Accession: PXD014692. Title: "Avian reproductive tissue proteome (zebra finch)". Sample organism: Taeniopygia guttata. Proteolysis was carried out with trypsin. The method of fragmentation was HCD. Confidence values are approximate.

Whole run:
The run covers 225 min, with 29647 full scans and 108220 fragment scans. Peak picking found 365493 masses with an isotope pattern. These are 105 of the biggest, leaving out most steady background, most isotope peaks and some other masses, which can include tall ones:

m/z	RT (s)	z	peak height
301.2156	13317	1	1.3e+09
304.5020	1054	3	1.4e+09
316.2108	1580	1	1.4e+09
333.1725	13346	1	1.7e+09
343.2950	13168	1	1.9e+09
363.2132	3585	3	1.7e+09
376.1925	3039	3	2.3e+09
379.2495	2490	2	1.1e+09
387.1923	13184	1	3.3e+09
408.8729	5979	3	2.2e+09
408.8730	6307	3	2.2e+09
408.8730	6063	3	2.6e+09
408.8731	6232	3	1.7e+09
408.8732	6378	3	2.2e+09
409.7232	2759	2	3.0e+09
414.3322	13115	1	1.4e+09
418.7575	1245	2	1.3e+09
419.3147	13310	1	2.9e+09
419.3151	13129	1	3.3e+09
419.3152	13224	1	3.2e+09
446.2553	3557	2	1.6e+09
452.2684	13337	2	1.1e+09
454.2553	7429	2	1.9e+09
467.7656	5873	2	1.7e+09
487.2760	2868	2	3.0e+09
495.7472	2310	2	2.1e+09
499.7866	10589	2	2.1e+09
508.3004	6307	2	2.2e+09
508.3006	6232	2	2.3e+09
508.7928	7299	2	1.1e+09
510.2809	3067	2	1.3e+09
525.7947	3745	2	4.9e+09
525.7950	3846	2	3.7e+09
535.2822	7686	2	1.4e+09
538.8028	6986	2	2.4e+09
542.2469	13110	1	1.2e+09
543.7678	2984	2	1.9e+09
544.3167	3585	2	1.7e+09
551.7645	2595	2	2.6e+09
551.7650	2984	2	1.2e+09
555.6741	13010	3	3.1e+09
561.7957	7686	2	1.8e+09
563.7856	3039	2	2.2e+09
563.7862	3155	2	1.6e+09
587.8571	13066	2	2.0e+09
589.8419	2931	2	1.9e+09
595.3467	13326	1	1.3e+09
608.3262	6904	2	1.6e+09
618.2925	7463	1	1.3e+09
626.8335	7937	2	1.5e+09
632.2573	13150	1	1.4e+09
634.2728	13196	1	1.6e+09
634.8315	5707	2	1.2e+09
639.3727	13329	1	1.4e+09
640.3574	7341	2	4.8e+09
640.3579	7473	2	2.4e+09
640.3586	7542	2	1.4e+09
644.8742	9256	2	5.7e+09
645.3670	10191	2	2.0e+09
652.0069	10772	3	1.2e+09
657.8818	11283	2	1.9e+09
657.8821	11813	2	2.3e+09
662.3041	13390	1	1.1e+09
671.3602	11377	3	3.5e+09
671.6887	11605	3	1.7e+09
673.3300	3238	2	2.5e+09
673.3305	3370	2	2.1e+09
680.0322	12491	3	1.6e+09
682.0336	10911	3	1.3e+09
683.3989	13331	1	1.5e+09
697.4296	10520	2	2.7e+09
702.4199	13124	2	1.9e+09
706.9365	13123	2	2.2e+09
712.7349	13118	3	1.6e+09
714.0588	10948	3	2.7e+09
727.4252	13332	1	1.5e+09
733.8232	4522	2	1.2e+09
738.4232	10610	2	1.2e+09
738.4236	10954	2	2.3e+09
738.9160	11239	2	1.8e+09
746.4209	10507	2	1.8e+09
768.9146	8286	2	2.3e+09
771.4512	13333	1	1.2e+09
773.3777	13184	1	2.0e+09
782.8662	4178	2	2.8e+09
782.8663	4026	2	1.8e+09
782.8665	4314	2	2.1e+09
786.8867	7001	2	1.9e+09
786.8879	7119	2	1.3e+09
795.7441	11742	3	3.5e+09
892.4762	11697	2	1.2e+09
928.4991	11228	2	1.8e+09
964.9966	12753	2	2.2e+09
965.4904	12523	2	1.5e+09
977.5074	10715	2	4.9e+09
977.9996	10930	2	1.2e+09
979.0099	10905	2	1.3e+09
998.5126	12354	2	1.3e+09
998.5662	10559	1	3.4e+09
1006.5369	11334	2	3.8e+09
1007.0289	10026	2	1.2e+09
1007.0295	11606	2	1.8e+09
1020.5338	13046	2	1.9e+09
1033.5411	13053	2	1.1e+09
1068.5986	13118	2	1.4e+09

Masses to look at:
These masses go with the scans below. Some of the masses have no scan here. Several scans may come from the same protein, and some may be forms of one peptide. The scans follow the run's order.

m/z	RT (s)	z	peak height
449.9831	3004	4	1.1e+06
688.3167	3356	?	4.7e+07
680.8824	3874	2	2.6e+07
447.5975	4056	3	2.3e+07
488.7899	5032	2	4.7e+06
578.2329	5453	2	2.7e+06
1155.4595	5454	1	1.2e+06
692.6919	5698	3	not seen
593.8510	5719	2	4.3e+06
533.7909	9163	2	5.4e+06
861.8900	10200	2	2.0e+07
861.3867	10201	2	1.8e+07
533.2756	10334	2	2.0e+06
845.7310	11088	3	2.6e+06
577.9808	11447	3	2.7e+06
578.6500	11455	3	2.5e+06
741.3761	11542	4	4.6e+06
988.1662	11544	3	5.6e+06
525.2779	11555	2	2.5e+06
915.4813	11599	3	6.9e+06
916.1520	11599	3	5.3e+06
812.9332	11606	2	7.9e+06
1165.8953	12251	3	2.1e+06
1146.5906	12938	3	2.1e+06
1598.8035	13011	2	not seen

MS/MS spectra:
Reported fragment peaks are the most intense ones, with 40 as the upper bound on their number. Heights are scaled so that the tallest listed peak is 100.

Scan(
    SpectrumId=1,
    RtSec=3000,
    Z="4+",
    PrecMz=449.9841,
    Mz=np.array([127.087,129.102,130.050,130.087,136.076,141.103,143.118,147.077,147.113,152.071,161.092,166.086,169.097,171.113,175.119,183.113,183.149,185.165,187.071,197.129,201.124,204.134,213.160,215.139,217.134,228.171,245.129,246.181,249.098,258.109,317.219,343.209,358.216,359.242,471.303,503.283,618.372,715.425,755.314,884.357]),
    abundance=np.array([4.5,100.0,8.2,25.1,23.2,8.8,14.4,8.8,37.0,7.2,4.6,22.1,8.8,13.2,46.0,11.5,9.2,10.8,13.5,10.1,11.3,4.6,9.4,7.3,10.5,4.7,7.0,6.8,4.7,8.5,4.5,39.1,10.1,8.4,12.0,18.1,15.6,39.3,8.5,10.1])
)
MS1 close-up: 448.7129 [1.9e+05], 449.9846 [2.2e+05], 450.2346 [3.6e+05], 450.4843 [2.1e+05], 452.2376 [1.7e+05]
Peak assignments:
y(1)	175.119
y(3)	343.209
y(4)	471.303
y(5)	618.372
y(6)	715.425
y(6)++	358.216
b(6)	755.314
b(2)-CH4SO	183.113
Peptide matches:
1. VM[+15.9949]QHENVEVPFKPAR 0.90
From: Cytoplasmic aconitate hydratase (ACO1, H0YTE6)

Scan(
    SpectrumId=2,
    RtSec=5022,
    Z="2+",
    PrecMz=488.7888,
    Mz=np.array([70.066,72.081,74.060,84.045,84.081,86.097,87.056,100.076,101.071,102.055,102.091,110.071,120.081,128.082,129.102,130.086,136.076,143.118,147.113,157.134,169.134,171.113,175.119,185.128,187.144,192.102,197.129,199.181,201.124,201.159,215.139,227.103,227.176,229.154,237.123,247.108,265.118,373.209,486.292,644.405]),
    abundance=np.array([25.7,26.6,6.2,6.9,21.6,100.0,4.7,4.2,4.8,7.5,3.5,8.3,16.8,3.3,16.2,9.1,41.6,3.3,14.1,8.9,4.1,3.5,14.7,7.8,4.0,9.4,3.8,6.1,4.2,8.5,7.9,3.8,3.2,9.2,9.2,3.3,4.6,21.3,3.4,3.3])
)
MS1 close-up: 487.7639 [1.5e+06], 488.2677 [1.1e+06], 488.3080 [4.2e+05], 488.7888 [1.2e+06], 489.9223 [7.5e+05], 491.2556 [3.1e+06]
Peak assignments:
y(1)	147.113
y(3)	373.209
y(4)	486.292
b(2)	265.118
y(1)-H2O	129.102
y(1)-NH3	130.086
b(2)-H2O	247.108
a(2)	237.123
TI-CO internal	187.144
TI-H2O internal	197.129
II-CO internal	199.181
TI internal	215.139
PE internal	227.103
II internal	227.176
imm. P	70.066
imm. T	74.060
imm. E-H2O	84.045
imm. K-NH3	84.081
imm. L/I	86.097
imm. E	102.055
imm. Y	136.076
Peptide matches:
1. YTIIIPEK 0.98
From: Cytoplasmic aconitate hydratase (ACO1, H0YTE6)

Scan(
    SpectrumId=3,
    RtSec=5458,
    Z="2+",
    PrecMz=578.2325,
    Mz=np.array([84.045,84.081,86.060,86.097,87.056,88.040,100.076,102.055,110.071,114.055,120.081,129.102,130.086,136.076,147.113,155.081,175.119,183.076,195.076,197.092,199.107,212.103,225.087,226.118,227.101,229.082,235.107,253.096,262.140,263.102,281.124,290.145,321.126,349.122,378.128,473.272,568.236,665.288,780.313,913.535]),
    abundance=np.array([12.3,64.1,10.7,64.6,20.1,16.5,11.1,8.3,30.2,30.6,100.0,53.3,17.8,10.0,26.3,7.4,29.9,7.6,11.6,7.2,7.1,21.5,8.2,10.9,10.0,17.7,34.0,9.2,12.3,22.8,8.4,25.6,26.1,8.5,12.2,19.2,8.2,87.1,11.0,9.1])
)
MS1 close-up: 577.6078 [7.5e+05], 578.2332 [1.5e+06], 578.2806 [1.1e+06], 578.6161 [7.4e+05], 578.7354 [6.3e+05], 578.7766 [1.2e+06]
Peak assignments:
y(1)	175.119
y(2)	290.145
y(4)	568.236
y(5)	665.288
y(6)	780.313
b(1)	114.055
b(2)	229.082
a(1)	86.060
DFD internal	378.128
imm. D	88.040
imm. F	120.081
imm. Y	136.076
Peptide matches:
1. [+42.0106]-ADFDPYDDR 0.99
From: Eukaryotic translation initiation factor 4H (EIF4H, A0A674GW95)

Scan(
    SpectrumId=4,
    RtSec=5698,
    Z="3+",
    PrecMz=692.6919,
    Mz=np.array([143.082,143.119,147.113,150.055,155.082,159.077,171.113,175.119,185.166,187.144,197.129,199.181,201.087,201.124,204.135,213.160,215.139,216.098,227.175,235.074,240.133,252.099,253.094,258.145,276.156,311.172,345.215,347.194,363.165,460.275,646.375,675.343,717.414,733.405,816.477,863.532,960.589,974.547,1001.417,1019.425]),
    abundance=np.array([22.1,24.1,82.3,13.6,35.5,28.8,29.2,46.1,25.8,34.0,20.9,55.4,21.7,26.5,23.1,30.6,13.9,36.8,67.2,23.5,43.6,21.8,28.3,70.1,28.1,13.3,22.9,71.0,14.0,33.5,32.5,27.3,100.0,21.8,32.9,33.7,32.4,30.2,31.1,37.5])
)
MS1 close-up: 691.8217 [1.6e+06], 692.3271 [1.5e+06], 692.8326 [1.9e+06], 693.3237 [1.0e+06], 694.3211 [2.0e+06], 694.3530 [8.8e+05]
Peak assignments:
y(1)	147.113
y(8)	863.532
y(9)	960.589
b(9)	1019.425
b(9)-H2O	1001.417
Peptide matches:
1. SDSREDEISPPPPLNPVVK 0.60
From: cAMP-dependent protein kinase type I-alpha regulatory subunit (PRKAR1A, H0Z0Y4), if the peptide is right

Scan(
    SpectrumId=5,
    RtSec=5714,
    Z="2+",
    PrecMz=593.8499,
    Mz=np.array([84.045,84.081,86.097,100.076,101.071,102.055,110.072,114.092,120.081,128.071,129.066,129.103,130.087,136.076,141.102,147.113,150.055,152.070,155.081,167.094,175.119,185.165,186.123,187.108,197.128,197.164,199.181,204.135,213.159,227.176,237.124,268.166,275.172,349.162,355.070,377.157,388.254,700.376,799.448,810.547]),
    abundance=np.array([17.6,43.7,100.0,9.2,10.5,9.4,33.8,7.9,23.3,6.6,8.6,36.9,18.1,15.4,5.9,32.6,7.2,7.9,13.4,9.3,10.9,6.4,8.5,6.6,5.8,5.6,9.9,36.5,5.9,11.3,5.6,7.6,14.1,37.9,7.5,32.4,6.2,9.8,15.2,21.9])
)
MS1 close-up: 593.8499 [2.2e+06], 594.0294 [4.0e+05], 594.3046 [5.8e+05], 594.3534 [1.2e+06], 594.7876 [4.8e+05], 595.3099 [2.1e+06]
Peak assignments:
y(1)	147.113
y(2)	204.135
y(3)	275.172
y(4)	388.254
y(8)	810.547
b(4)	377.157
b(7)	700.376
b(8)	799.448
y(1)-H2O	129.103
y(1)-NH3	130.087
y(2)-H2O	186.123
y(2)-NH3	187.108
a(1)	84.045
a(2)	155.081
a(4)	349.162
AG internal	129.066
IV-CO internal	185.165
LI-CO internal	199.181
IV internal	213.159
LI internal	227.176
imm. K-NH3	84.081
imm. L/I	86.097
imm. Q	101.071
imm. H	110.072
Peptide matches:
1. [-17.0265]-QAGHPLIVLAGK 0.99
From: Cytoplasmic aconitate hydratase (ACO1, H0YTE6)

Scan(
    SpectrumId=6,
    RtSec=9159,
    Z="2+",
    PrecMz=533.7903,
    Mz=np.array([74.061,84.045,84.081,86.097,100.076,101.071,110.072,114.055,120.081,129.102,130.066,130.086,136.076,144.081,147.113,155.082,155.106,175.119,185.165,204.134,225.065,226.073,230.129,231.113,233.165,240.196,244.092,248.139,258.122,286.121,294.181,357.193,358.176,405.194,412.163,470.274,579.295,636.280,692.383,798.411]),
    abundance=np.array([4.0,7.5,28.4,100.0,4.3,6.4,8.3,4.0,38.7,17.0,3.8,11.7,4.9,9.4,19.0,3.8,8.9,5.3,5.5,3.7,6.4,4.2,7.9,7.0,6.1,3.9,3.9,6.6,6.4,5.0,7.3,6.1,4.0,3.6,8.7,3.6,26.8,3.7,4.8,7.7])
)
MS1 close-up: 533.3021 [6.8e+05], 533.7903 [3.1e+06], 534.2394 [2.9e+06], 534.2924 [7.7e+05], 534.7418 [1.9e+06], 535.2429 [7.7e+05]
Peak assignments:
y(1)	147.113
y(2)	294.181
y(5)	579.295
y(6)	692.383
y(1)-H2O	129.102
y(1)-NH3	130.086
b(2)-H2O	258.122
b(3)-H2O	357.193
b(3)-NH3	358.176
b(4)-H2O	470.274
a(1)	101.071
a(2)	248.139
PG internal	155.082
PGM internal	286.121
imm. Q-NH3	84.045
imm. K-NH3	84.081
imm. L/I	86.097
imm. F	120.081
Peptide matches:
1. QFVIPGMFK 0.99
From: Cytoplasmic aconitate hydratase (ACO1, H0YTE6)

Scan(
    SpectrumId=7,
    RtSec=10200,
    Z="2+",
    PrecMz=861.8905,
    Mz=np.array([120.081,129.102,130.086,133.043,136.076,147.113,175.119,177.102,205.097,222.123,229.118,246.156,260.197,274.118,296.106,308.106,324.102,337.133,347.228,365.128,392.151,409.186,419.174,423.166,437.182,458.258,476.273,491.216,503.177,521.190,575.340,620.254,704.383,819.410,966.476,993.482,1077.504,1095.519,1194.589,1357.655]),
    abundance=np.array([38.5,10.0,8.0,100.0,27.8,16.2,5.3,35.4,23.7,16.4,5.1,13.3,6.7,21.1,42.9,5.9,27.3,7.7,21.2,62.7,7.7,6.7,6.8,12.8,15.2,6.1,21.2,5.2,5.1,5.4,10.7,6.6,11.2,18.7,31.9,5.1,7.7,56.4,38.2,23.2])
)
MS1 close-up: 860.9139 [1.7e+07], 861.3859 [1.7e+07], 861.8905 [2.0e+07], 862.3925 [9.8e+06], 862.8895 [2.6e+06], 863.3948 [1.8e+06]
Peak assignments:
y(1)	147.113
y(2)	260.197
y(3)	347.228
y(4)	476.273
y(5)	575.340
y(6)	704.383
y(7)	819.410
y(8)	966.476
y(9)	1095.519
y(10)	1194.589
y(11)	1357.655
b(2)	205.097
b(3)	365.128
y(1)-H2O	129.102
y(1)-NH3	130.086
y(4)-H2O	458.258
y(9)-H2O	1077.504
a(2)	177.102
a(3)	337.133
VE internal	229.118
C[+57.0215]Y-CO internal	296.106
FC[+57.0215] internal	308.106
C[+57.0215]Y internal	324.102
VEFD internal	491.216
EFDE internal	521.190
imm. F	120.081
imm. C(cam)	133.043
imm. Y	136.076
Peptide matches:
1. GFC[+57.0215]YVEFDEVESLK as its M+1 isotope 0.99
From: Eukaryotic translation initiation factor 4H (EIF4H, A0A674GW95)

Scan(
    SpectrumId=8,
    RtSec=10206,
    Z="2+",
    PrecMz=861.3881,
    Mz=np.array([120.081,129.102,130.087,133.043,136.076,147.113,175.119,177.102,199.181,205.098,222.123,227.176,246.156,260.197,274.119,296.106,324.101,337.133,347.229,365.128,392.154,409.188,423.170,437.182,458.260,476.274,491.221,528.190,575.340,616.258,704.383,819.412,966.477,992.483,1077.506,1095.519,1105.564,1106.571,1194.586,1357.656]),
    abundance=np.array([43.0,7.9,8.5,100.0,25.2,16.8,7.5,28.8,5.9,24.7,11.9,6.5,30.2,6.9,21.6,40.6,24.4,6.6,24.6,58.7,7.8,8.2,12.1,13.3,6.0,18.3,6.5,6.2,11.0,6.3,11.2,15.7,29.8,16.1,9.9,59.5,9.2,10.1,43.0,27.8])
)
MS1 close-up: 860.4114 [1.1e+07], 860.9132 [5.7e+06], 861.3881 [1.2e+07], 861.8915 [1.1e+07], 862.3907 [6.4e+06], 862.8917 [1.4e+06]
Peak assignments:
y(1)	147.113
y(2)	260.197
y(3)	347.229
y(4)	476.274
y(5)	575.340
y(6)	704.383
y(7)	819.412
y(8)	966.477
y(9)	1095.519
y(10)	1194.586
y(11)	1357.656
b(2)	205.098
b(3)	365.128
b(4)	528.190
y(1)-H2O	129.102
y(1)-NH3	130.087
y(4)-H2O	458.260
y(9)-H2O	1077.506
a(2)	177.102
a(3)	337.133
C[+57.0215]Y-CO internal	296.106
C[+57.0215]Y internal	324.101
C[+57.0215]YV internal	423.170
imm. F	120.081
imm. C(cam)	133.043
imm. Y	136.076
Peptide matches:
1. GFC[+57.0215]YVEFDEVESLK 0.99
From: Eukaryotic translation initiation factor 4H (EIF4H, A0A674GW95)

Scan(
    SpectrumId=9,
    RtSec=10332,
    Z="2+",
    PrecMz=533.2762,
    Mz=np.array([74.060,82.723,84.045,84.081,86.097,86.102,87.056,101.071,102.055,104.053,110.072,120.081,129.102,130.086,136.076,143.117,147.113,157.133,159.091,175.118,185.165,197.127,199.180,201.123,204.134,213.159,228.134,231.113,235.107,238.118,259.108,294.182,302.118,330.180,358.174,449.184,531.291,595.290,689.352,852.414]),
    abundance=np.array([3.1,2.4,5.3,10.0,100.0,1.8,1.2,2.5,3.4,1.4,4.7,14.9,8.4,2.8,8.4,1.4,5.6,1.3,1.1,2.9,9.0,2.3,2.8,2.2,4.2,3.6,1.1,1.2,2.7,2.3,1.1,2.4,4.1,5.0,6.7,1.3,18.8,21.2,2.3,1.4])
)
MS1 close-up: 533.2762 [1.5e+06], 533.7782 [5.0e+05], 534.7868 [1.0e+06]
Peak assignments:
y(1)	147.113
y(2)	294.182
y(5)	595.290
b(2)	259.108
b(3)	358.174
y(1)-H2O	129.102
y(1)-NH3	130.086
y(5)-CH4SO	531.291
a(1)	84.045
a(2)	231.113
a(3)	330.180
VI-CO internal	185.165
VI internal	213.159
PGM[+15.9949] internal	302.118
PGM[+15.9949]F internal	449.184
imm. K-NH3	84.081
imm. L/I	86.097
imm. Q	101.071
imm. M	104.053
imm. F	120.081
Peptide matches:
1. [-17.0265]-QFVIPGM[+15.9949]FK 0.98
From: Cytoplasmic aconitate hydratase (ACO1, H0YTE6)

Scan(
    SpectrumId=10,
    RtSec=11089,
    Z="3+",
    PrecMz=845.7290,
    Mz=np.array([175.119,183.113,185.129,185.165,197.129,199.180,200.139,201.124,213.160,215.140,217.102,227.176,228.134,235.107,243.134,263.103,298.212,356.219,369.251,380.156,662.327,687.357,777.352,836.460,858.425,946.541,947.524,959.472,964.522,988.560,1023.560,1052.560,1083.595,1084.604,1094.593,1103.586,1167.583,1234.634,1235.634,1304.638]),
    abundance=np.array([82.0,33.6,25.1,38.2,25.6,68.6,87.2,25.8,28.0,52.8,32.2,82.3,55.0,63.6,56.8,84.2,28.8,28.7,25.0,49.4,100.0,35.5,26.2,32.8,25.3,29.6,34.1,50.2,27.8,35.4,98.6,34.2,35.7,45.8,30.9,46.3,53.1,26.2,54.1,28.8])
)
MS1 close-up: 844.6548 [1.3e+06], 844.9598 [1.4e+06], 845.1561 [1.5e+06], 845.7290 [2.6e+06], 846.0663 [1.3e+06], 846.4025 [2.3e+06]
Peak assignments:
y(1)	175.119
y(9)	1052.560
y(10)	1167.583
y(11)	1304.638
y(14)++	858.425
b(2)	263.103
y(9)-CH4SO	988.560
y(10)-CH4SO	1103.586
a(2)	235.107
GGI internal	228.134
Peptide matches:
1. FDTDVELTYFHN[+0.9840]GGILNYM[+15.9949]IR 0.85
From: Cytoplasmic aconitate hydratase (ACO1, H0YTE6)

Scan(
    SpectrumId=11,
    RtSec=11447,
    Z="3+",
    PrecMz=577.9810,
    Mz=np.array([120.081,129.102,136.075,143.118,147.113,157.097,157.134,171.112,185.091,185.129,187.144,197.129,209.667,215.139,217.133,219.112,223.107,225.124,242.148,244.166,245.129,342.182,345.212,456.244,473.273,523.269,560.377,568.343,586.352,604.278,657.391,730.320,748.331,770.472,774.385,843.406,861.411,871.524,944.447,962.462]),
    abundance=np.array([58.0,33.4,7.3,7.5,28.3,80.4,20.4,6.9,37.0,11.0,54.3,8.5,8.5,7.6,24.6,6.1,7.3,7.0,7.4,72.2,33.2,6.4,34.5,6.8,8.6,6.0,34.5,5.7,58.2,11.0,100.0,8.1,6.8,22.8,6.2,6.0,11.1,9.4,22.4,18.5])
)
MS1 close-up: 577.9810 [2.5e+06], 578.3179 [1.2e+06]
Peak assignments:
y(1)	147.113
y(2)	244.166
y(3)	345.212
y(4)	473.273
y(5)	586.352
y(6)	657.391
y(7)	770.472
y(8)	871.524
b(2)	185.091
b(7)	748.331
b(8)	861.411
b(9)	962.462
y(1)-H2O	129.102
y(4)-NH3	456.244
y(5)-H2O	568.343
b(7)-H2O	730.320
b(8)-H2O	843.406
b(9)-H2O	944.447
a(2)	157.097
GL-CO internal	143.118
LA-CO internal	157.134
GL internal	171.112
LA internal	185.129
LT-CO internal	187.144
LT-H2O internal	197.129
LT internal	215.139
PF-CO internal	217.133
LQ internal	242.148
PF internal	245.129
PPF internal	342.182
PPFFD internal	604.278
imm. F	120.081
Peptide matches:
1. SPPFFDGLTLALQTPK 0.99
From: Cytoplasmic aconitate hydratase (ACO1, H0YTE6)

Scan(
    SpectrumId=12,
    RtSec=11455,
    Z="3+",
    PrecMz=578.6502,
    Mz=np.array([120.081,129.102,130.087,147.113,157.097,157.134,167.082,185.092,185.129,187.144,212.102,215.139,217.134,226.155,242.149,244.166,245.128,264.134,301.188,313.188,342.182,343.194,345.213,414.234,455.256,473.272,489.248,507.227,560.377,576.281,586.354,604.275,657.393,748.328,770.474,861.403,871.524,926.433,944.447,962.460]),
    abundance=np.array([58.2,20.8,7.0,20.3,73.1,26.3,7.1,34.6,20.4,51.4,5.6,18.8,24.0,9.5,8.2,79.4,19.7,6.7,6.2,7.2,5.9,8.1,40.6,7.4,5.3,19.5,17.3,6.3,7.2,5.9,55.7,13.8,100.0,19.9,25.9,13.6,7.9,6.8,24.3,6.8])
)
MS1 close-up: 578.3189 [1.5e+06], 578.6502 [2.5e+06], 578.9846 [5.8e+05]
Peak assignments:
y(1)	147.113
y(2)	244.166
y(3)	345.213
y(4)	473.272
y(5)	586.354
y(6)	657.393
y(7)	770.474
y(8)	871.524
b(2)	185.092
b(5)	576.281
b(7)	748.328
b(9)	962.460
y(1)-H2O	129.102
y(1)-NH3	130.087
y(2)-H2O	226.155
y(4)-H2O	455.256
b(2)-H2O	167.082
b(3)-H2O	264.134
b(9)-H2O	944.447
a(2)	157.097
LA-CO internal	157.134
LA internal	185.129
LT-CO internal	187.144
LT internal	215.139
PF-CO internal	217.134
LQ internal	242.149
PF internal	245.128
ALQ internal	313.188
PPF internal	342.182
LQT internal	343.194
ALQT internal	414.234
PPFF internal	489.248
PFFD internal	507.227
PPFFD internal	604.275
imm. F	120.081
Peptide matches:
1. SPPFFDGLTLALQTPK as its M+2 isotope 0.99
From: Cytoplasmic aconitate hydratase (ACO1, H0YTE6)

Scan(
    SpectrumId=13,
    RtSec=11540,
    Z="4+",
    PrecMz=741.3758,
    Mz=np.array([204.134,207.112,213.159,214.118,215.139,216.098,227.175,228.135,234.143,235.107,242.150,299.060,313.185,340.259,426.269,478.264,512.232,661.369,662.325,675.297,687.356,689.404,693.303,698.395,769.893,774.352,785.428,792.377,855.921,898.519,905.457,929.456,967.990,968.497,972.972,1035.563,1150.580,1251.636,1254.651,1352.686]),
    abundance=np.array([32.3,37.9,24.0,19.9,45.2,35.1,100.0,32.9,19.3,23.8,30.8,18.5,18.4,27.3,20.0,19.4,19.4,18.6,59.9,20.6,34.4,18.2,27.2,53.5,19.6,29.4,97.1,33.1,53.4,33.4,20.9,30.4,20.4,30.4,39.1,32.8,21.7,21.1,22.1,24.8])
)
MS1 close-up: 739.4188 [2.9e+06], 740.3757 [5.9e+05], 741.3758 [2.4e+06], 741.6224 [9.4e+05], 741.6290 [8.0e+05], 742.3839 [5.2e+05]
Peak assignments:
y(7)	698.395
y(8)	785.428
y(9)	898.519
y(10)	1035.563
y(11)	1150.580
y(12)	1251.636
y(13)	1352.686
y(15)++	769.893
y(17)++	855.921
y(18)++	929.456
y(19)++	972.972
b(2)	215.139
b(6)	693.303
b(7)	792.377
b(8)	905.457
b(5)-H2O	512.232
b(6)-H2O	675.297
b(7)-H2O	774.352
AY-CO internal	207.112
VL internal	213.159
LL internal	227.175
NI internal	228.135
AY internal	235.107
Peptide matches:
1. TIEDAYVLLSFGDSVTTDHISPAGNIAR 0.99
From: Cytoplasmic aconitate hydratase (ACO1, H0YTE6)

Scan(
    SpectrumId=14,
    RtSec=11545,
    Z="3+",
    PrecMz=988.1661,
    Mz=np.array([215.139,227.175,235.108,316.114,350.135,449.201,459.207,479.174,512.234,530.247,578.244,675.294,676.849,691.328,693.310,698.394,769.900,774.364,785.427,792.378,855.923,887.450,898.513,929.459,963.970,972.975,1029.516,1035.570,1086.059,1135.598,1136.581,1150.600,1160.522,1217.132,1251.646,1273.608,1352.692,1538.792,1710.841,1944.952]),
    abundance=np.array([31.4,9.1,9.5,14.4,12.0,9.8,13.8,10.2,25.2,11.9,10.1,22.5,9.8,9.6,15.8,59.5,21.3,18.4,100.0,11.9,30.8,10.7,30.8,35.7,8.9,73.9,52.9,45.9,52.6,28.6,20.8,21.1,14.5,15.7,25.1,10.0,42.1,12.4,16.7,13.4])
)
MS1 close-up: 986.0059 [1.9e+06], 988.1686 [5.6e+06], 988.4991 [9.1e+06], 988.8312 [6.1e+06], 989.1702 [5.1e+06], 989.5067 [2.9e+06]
Same neutral mass as scan 13, at another charge and at about the same time. Recurring here: scan 13's y(10), y(11), y(12), y(13), y(15)++, y(17)++, y(18)++ and y(19)++.
Peak assignments:
y(7)	698.394
y(8)	785.427
y(9)	898.513
y(10)	1035.570
y(11)	1150.600
y(12)	1251.646
y(13)	1352.692
y(13)++	676.849
y(15)	1538.792
y(15)++	769.900
y(17)	1710.841
y(17)++	855.923
y(18)++	929.459
y(19)	1944.952
y(19)++	972.975
y(20)++	1029.516
y(21)++	1086.059
y(22)++	1135.598
y(23)++	1217.132
b(2)	215.139
b(4)	459.207
b(5)	530.247
b(6)	693.310
b(7)	792.378
y(19)-H2O++	963.970
b(5)-H2O	512.234
b(6)-H2O	675.294
b(7)-H2O	774.364
b(8)-H2O	887.450
LL internal	227.175
AY internal	235.108
EDA internal	316.114
DAY internal	350.135
DAYV internal	449.201
EDAY internal	479.174
Peptide matches:
1. TIEDAYVLLSFGDSVTTDHISPAGNIAR 0.99
From: Cytoplasmic aconitate hydratase (ACO1, H0YTE6)

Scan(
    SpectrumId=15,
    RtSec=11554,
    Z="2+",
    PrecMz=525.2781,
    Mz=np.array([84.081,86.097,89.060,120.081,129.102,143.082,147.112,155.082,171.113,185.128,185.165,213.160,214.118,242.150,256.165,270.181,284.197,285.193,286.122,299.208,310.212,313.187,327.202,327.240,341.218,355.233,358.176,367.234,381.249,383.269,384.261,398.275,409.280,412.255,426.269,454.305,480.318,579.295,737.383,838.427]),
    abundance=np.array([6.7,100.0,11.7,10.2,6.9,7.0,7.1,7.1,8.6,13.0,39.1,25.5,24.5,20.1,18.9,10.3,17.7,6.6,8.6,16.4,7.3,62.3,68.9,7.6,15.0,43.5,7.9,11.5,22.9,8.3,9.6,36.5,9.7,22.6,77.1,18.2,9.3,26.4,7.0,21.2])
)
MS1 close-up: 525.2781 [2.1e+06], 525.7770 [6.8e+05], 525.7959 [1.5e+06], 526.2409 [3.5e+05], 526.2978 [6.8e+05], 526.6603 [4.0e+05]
Compared with scan 9, this peptide measures about 16.00 Da lighter. Recurring here: scan 9's b(3) and y(1). Moved by the same mass: that scan's y(5) to 579.295.
Peak assignments:
y(1)	147.112
y(5)	579.295
b(3)	358.176
y(1)-H2O	129.102
imm. K-NH3	84.081
imm. L/I	86.097
imm. F	120.081
Peptide matches:
1. [-17.0265]-QFVIPGMFK 0.90
From: Cytoplasmic aconitate hydratase (ACO1, H0YTE6)

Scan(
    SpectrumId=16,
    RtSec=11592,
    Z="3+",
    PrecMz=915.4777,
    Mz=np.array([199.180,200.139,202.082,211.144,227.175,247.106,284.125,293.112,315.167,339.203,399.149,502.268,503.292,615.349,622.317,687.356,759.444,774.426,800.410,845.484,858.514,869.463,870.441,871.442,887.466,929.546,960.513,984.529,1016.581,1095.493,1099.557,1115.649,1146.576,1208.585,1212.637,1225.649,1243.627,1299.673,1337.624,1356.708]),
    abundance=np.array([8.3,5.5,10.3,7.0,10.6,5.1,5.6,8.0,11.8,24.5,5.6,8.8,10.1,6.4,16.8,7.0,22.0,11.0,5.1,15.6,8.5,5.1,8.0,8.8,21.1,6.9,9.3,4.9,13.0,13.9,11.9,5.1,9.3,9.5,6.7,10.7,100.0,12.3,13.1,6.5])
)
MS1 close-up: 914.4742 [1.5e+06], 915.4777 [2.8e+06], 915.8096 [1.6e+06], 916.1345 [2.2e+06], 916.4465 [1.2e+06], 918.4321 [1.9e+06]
Peak assignments:
y(5)	503.292
y(9)	845.484
y(10)	960.513
y(12)	1146.576
y(13)	1243.627
y(13)++	622.317
y(14)	1356.708
b(2)	202.082
b(3)	315.167
b(9)	887.466
b(10)	984.529
b(12)	1225.649
b(9)-H2O	869.463
b(9)-NH3	870.441
IP internal	211.144
PGE internal	284.125
PLQ internal	339.203
PGED internal	399.149
PLQY internal	502.268
PLQYL internal	615.349
b(9)-NH3 isotope	871.442
Peptide matches:
1. SNLVGM[+15.9949]GVIPLQYLPGEDAGTLGLTGR 0.90
From: Cytoplasmic aconitate hydratase (ACO1, H0YTE6)

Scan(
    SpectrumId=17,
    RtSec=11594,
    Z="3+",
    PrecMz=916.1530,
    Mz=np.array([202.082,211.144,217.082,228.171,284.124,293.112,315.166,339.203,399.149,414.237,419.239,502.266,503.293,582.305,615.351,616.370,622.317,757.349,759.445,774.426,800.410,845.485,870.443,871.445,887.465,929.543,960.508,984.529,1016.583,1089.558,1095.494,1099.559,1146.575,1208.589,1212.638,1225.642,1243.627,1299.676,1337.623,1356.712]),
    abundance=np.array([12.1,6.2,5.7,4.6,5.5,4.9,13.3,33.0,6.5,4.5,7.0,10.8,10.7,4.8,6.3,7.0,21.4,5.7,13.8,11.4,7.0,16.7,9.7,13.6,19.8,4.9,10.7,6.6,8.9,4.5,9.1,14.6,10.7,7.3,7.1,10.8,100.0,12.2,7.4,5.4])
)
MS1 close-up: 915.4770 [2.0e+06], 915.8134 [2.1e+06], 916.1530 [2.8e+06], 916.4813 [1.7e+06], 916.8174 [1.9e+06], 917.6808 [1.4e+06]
Peak assignments:
y(5)	503.293
y(9)	845.485
y(10)	960.508
y(11)	1089.558
y(12)	1146.575
y(13)	1243.627
y(13)++	622.317
y(14)	1356.712
b(2)	202.082
b(3)	315.166
b(4)	414.237
b(9)	887.465
b(8)-NH3	757.349
b(9)-NH3	870.443
IP internal	211.144
PGE internal	284.124
PLQ internal	339.203
PGED internal	399.149
PLQY internal	502.266
PLQYL internal	615.351
b(9)-NH3 isotope	871.445
Peptide matches:
1. SNLVGM[+15.9949]GVIPLQYLPGEDAGTLGLTGR as its M+2 isotope 0.99
From: Cytoplasmic aconitate hydratase (ACO1, H0YTE6)

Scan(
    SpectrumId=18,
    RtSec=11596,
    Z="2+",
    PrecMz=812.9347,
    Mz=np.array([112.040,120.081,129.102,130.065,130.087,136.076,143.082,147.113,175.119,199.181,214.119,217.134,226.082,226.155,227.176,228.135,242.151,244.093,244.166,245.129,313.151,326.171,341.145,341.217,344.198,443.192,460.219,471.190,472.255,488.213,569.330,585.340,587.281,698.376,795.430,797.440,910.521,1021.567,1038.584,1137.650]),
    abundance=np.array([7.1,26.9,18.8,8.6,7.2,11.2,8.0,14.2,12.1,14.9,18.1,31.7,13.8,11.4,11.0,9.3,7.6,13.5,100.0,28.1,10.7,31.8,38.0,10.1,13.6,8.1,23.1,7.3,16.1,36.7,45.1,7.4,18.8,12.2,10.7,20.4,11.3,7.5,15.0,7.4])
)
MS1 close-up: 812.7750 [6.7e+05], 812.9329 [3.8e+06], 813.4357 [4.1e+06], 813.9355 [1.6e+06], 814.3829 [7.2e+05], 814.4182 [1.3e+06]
Peak assignments:
y(1)	147.113
y(2)	244.166
y(5)	569.330
y(6)	698.376
y(7)	797.440
y(8)	910.521
y(9)	1038.584
y(10)	1137.650
b(2)	244.093
b(3)	341.145
b(4)	488.213
b(5)	587.281
y(1)-H2O	129.102
y(1)-NH3	130.087
y(2)-H2O	226.155
b(2)-H2O	226.082
b(4)-NH3	471.190
a(3)	313.151
a(4)	460.219
PF-CO internal	217.134
VQ internal	228.135
QI internal	242.151
PF internal	245.129
VEP internal	326.171
VQI internal	341.217
PFV internal	344.198
PFVQ internal	472.255
PFVQI internal	585.340
imm. F	120.081
Peptide matches:
1. [+42.0106]-SNPFVQIVEPLDPK 0.99
From: Cytoplasmic aconitate hydratase (ACO1, H0YTE6)

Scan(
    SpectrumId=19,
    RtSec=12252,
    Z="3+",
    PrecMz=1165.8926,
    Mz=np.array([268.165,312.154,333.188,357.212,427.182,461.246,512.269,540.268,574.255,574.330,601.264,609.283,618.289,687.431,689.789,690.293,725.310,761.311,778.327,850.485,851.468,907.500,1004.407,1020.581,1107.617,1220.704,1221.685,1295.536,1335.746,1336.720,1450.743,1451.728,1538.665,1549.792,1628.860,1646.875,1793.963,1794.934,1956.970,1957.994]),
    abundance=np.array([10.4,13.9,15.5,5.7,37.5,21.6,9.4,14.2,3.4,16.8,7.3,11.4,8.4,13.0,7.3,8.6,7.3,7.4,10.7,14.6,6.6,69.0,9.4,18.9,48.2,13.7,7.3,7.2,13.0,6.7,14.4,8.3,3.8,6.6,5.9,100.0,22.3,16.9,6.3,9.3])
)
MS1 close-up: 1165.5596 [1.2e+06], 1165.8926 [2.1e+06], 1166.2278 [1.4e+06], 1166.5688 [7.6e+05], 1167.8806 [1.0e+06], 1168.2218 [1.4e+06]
Peak assignments:
y(3)	333.188
y(4)	461.246
y(5)	574.330
y(7)	850.485
y(8)	907.500
y(9)	1020.581
y(10)	1107.617
y(11)	1220.704
y(12)	1335.746
y(13)	1450.743
y(14)	1549.792
y(15)	1646.875
y(16)	1793.963
y(17)	1956.970
b(4)	357.212
b(6)	618.289
b(7)	778.327
b(9)	1004.407
b(12)	1295.536
b(15)	1538.665
y(15)-H2O	1628.860
b(3)-H2O	268.165
b(6)-NH3	601.264
b(7)-NH3	761.311
PVD internal	312.154
PVDD internal	427.182
PVDDI internal	540.268
Peptide matches:
1. ATIANM[+15.9949]C[+57.0215]PEYGATAAYFPVDDISIGYLIQTGR as its M+1 isotope 0.99
From: Cytoplasmic aconitate hydratase (ACO1, H0YTE6)

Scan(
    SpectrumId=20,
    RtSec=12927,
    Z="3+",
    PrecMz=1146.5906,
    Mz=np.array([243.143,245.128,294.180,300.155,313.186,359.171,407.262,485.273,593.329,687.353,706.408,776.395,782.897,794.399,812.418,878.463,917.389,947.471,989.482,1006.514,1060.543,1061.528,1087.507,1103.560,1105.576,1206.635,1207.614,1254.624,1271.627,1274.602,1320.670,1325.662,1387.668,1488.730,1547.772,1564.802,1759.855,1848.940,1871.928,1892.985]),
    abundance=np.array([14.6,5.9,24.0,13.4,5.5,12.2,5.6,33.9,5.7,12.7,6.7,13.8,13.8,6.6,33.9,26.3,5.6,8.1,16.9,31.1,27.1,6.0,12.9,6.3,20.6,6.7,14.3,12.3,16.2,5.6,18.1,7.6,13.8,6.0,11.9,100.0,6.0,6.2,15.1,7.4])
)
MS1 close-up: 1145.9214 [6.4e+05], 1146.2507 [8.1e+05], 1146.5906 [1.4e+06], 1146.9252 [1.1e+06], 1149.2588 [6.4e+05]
Peak assignments:
y(2)	294.180
y(3)	407.262
y(5)	593.329
y(6)	706.408
y(8)	878.463
y(10)	1105.576
y(11)	1206.635
y(12)	1320.670
y(14)	1564.802
y(14)++	782.897
y(17)	1848.940
b(2)	243.143
b(4)	485.273
b(7)	812.418
b(9)	1006.514
b(11)	1254.624
b(12)	1325.662
b(13)	1488.730
b(14)++	794.399
b(17)	1871.928
y(14)-NH3	1547.772
b(9)-NH3	989.482
PF internal	245.128
IDA internal	300.155
PFN internal	359.171
Peptide matches:
1. NKELPTEPPFTAYVGNLPFNTVQGDIDAIFK as its M+2 isotope 0.98
From: Eukaryotic translation initiation factor 4H (EIF4H, A0A674GW95)

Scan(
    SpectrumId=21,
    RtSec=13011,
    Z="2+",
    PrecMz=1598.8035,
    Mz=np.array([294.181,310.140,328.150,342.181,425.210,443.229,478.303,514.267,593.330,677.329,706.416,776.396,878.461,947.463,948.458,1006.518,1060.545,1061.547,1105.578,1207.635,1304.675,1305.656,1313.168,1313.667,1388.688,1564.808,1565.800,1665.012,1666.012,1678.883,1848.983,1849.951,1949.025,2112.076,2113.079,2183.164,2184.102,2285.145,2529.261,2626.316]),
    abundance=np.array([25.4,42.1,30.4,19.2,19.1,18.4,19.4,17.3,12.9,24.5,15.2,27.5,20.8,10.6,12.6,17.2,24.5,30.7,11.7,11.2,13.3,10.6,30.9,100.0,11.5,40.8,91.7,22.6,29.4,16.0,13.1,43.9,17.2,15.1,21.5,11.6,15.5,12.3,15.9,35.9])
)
Peak assignments:
y(2)	294.181
y(4)	478.303
y(5)	593.330
y(6)	706.416
y(8)	878.461
y(9)	1006.518
y(10)	1105.578
y(14)	1565.800
y(15)	1678.883
y(17)	1849.951
y(18)	1949.025
y(19)	2112.076
y(24)++	1313.168
y(24)-NH3++	1304.675
PTE-H2O internal	310.140
PTE internal	328.150
PPF internal	342.181
PPFT internal	443.229
PPFTA internal	514.267
PPFTAY internal	677.329
y(24)++ isotope	1313.667
y(19) isotope	2113.079
Peptide matches:
1. ELPTEPPFTAYVGNLPFN[+0.9840]TVQGDIDAIFK as its M+2 isotope 0.70
2. ELPTEPPFTAYVGN[+0.9840]LPFNTVQGDIDAIFK as its M+2 isotope 0.20
From: Eukaryotic translation initiation factor 4H (EIF4H, A0A674GW95)

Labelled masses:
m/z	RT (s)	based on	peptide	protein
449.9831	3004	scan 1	VM[+15.9949]QHENVEVPFKPAR	ACO1
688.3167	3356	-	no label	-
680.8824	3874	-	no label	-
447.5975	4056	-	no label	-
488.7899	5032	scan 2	YTIIIPEK	ACO1
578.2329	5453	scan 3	[+42.0106]-ADFDPYDDR	EIF4H
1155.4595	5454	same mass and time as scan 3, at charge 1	[+42.0106]-ADFDPYDDR	EIF4H
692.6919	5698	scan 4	SDSREDEISPPPPLNPVVK (uncertain)	PRKAR1A, if the peptide is right
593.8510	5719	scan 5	[-17.0265]-QAGHPLIVLAGK	ACO1
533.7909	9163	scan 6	QFVIPGMFK	ACO1
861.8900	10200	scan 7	GFC[+57.0215]YVEFDEVESLK as its M+1 isotope	EIF4H
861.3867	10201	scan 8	GFC[+57.0215]YVEFDEVESLK	EIF4H
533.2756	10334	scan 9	[-17.0265]-QFVIPGM[+15.9949]FK	ACO1
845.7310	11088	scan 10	FDTDVELTYFHN[+0.9840]GGILNYM[+15.9949]IR	ACO1
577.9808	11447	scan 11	SPPFFDGLTLALQTPK	ACO1
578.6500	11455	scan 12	SPPFFDGLTLALQTPK as its M+2 isotope	ACO1
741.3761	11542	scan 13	TIEDAYVLLSFGDSVTTDHISPAGNIAR	ACO1
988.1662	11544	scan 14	TIEDAYVLLSFGDSVTTDHISPAGNIAR	ACO1
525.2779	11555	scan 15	[-17.0265]-QFVIPGMFK	ACO1
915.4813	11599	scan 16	SNLVGM[+15.9949]GVIPLQYLPGEDAGTLGLTGR	ACO1
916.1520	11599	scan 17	SNLVGM[+15.9949]GVIPLQYLPGEDAGTLGLTGR as its M+2 isotope	ACO1
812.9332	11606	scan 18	[+42.0106]-SNPFVQIVEPLDPK	ACO1
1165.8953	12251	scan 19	ATIANM[+15.9949]C[+57.0215]PEYGATAAYFPVDDISIGYLIQTGR as its M+1 isotope	ACO1
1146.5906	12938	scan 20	NKELPTEPPFTAYVGNLPFNTVQGDIDAIFK as its M+2 isotope	EIF4H
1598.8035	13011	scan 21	ELPTEPPFTAYVGNLPFN[+0.9840]TVQGDIDAIFK as its M+2 isotope (uncertain)	EIF4H

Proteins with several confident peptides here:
- Scans 1, 2, 5, 6, 9, 10, 11, 12, 13, 14, 15, 16, 17, 18 and 19: 10 peptides of Cytoplasmic aconitate hydratase (ACO1, H0YTE6). These scans cover residues 2-15, 68-82, 294-325, 602-610, 645-688, 761-772, 806-832, 835-842 and 865-885 of its 889 residues.
- Scans 3, 7, 8, 20 and 21: 4 peptides of Eukaryotic translation initiation factor 4H (EIF4H, A0A674GW95). These scans cover residues 2-10, 31-61 and 81-94 of its 219 residues.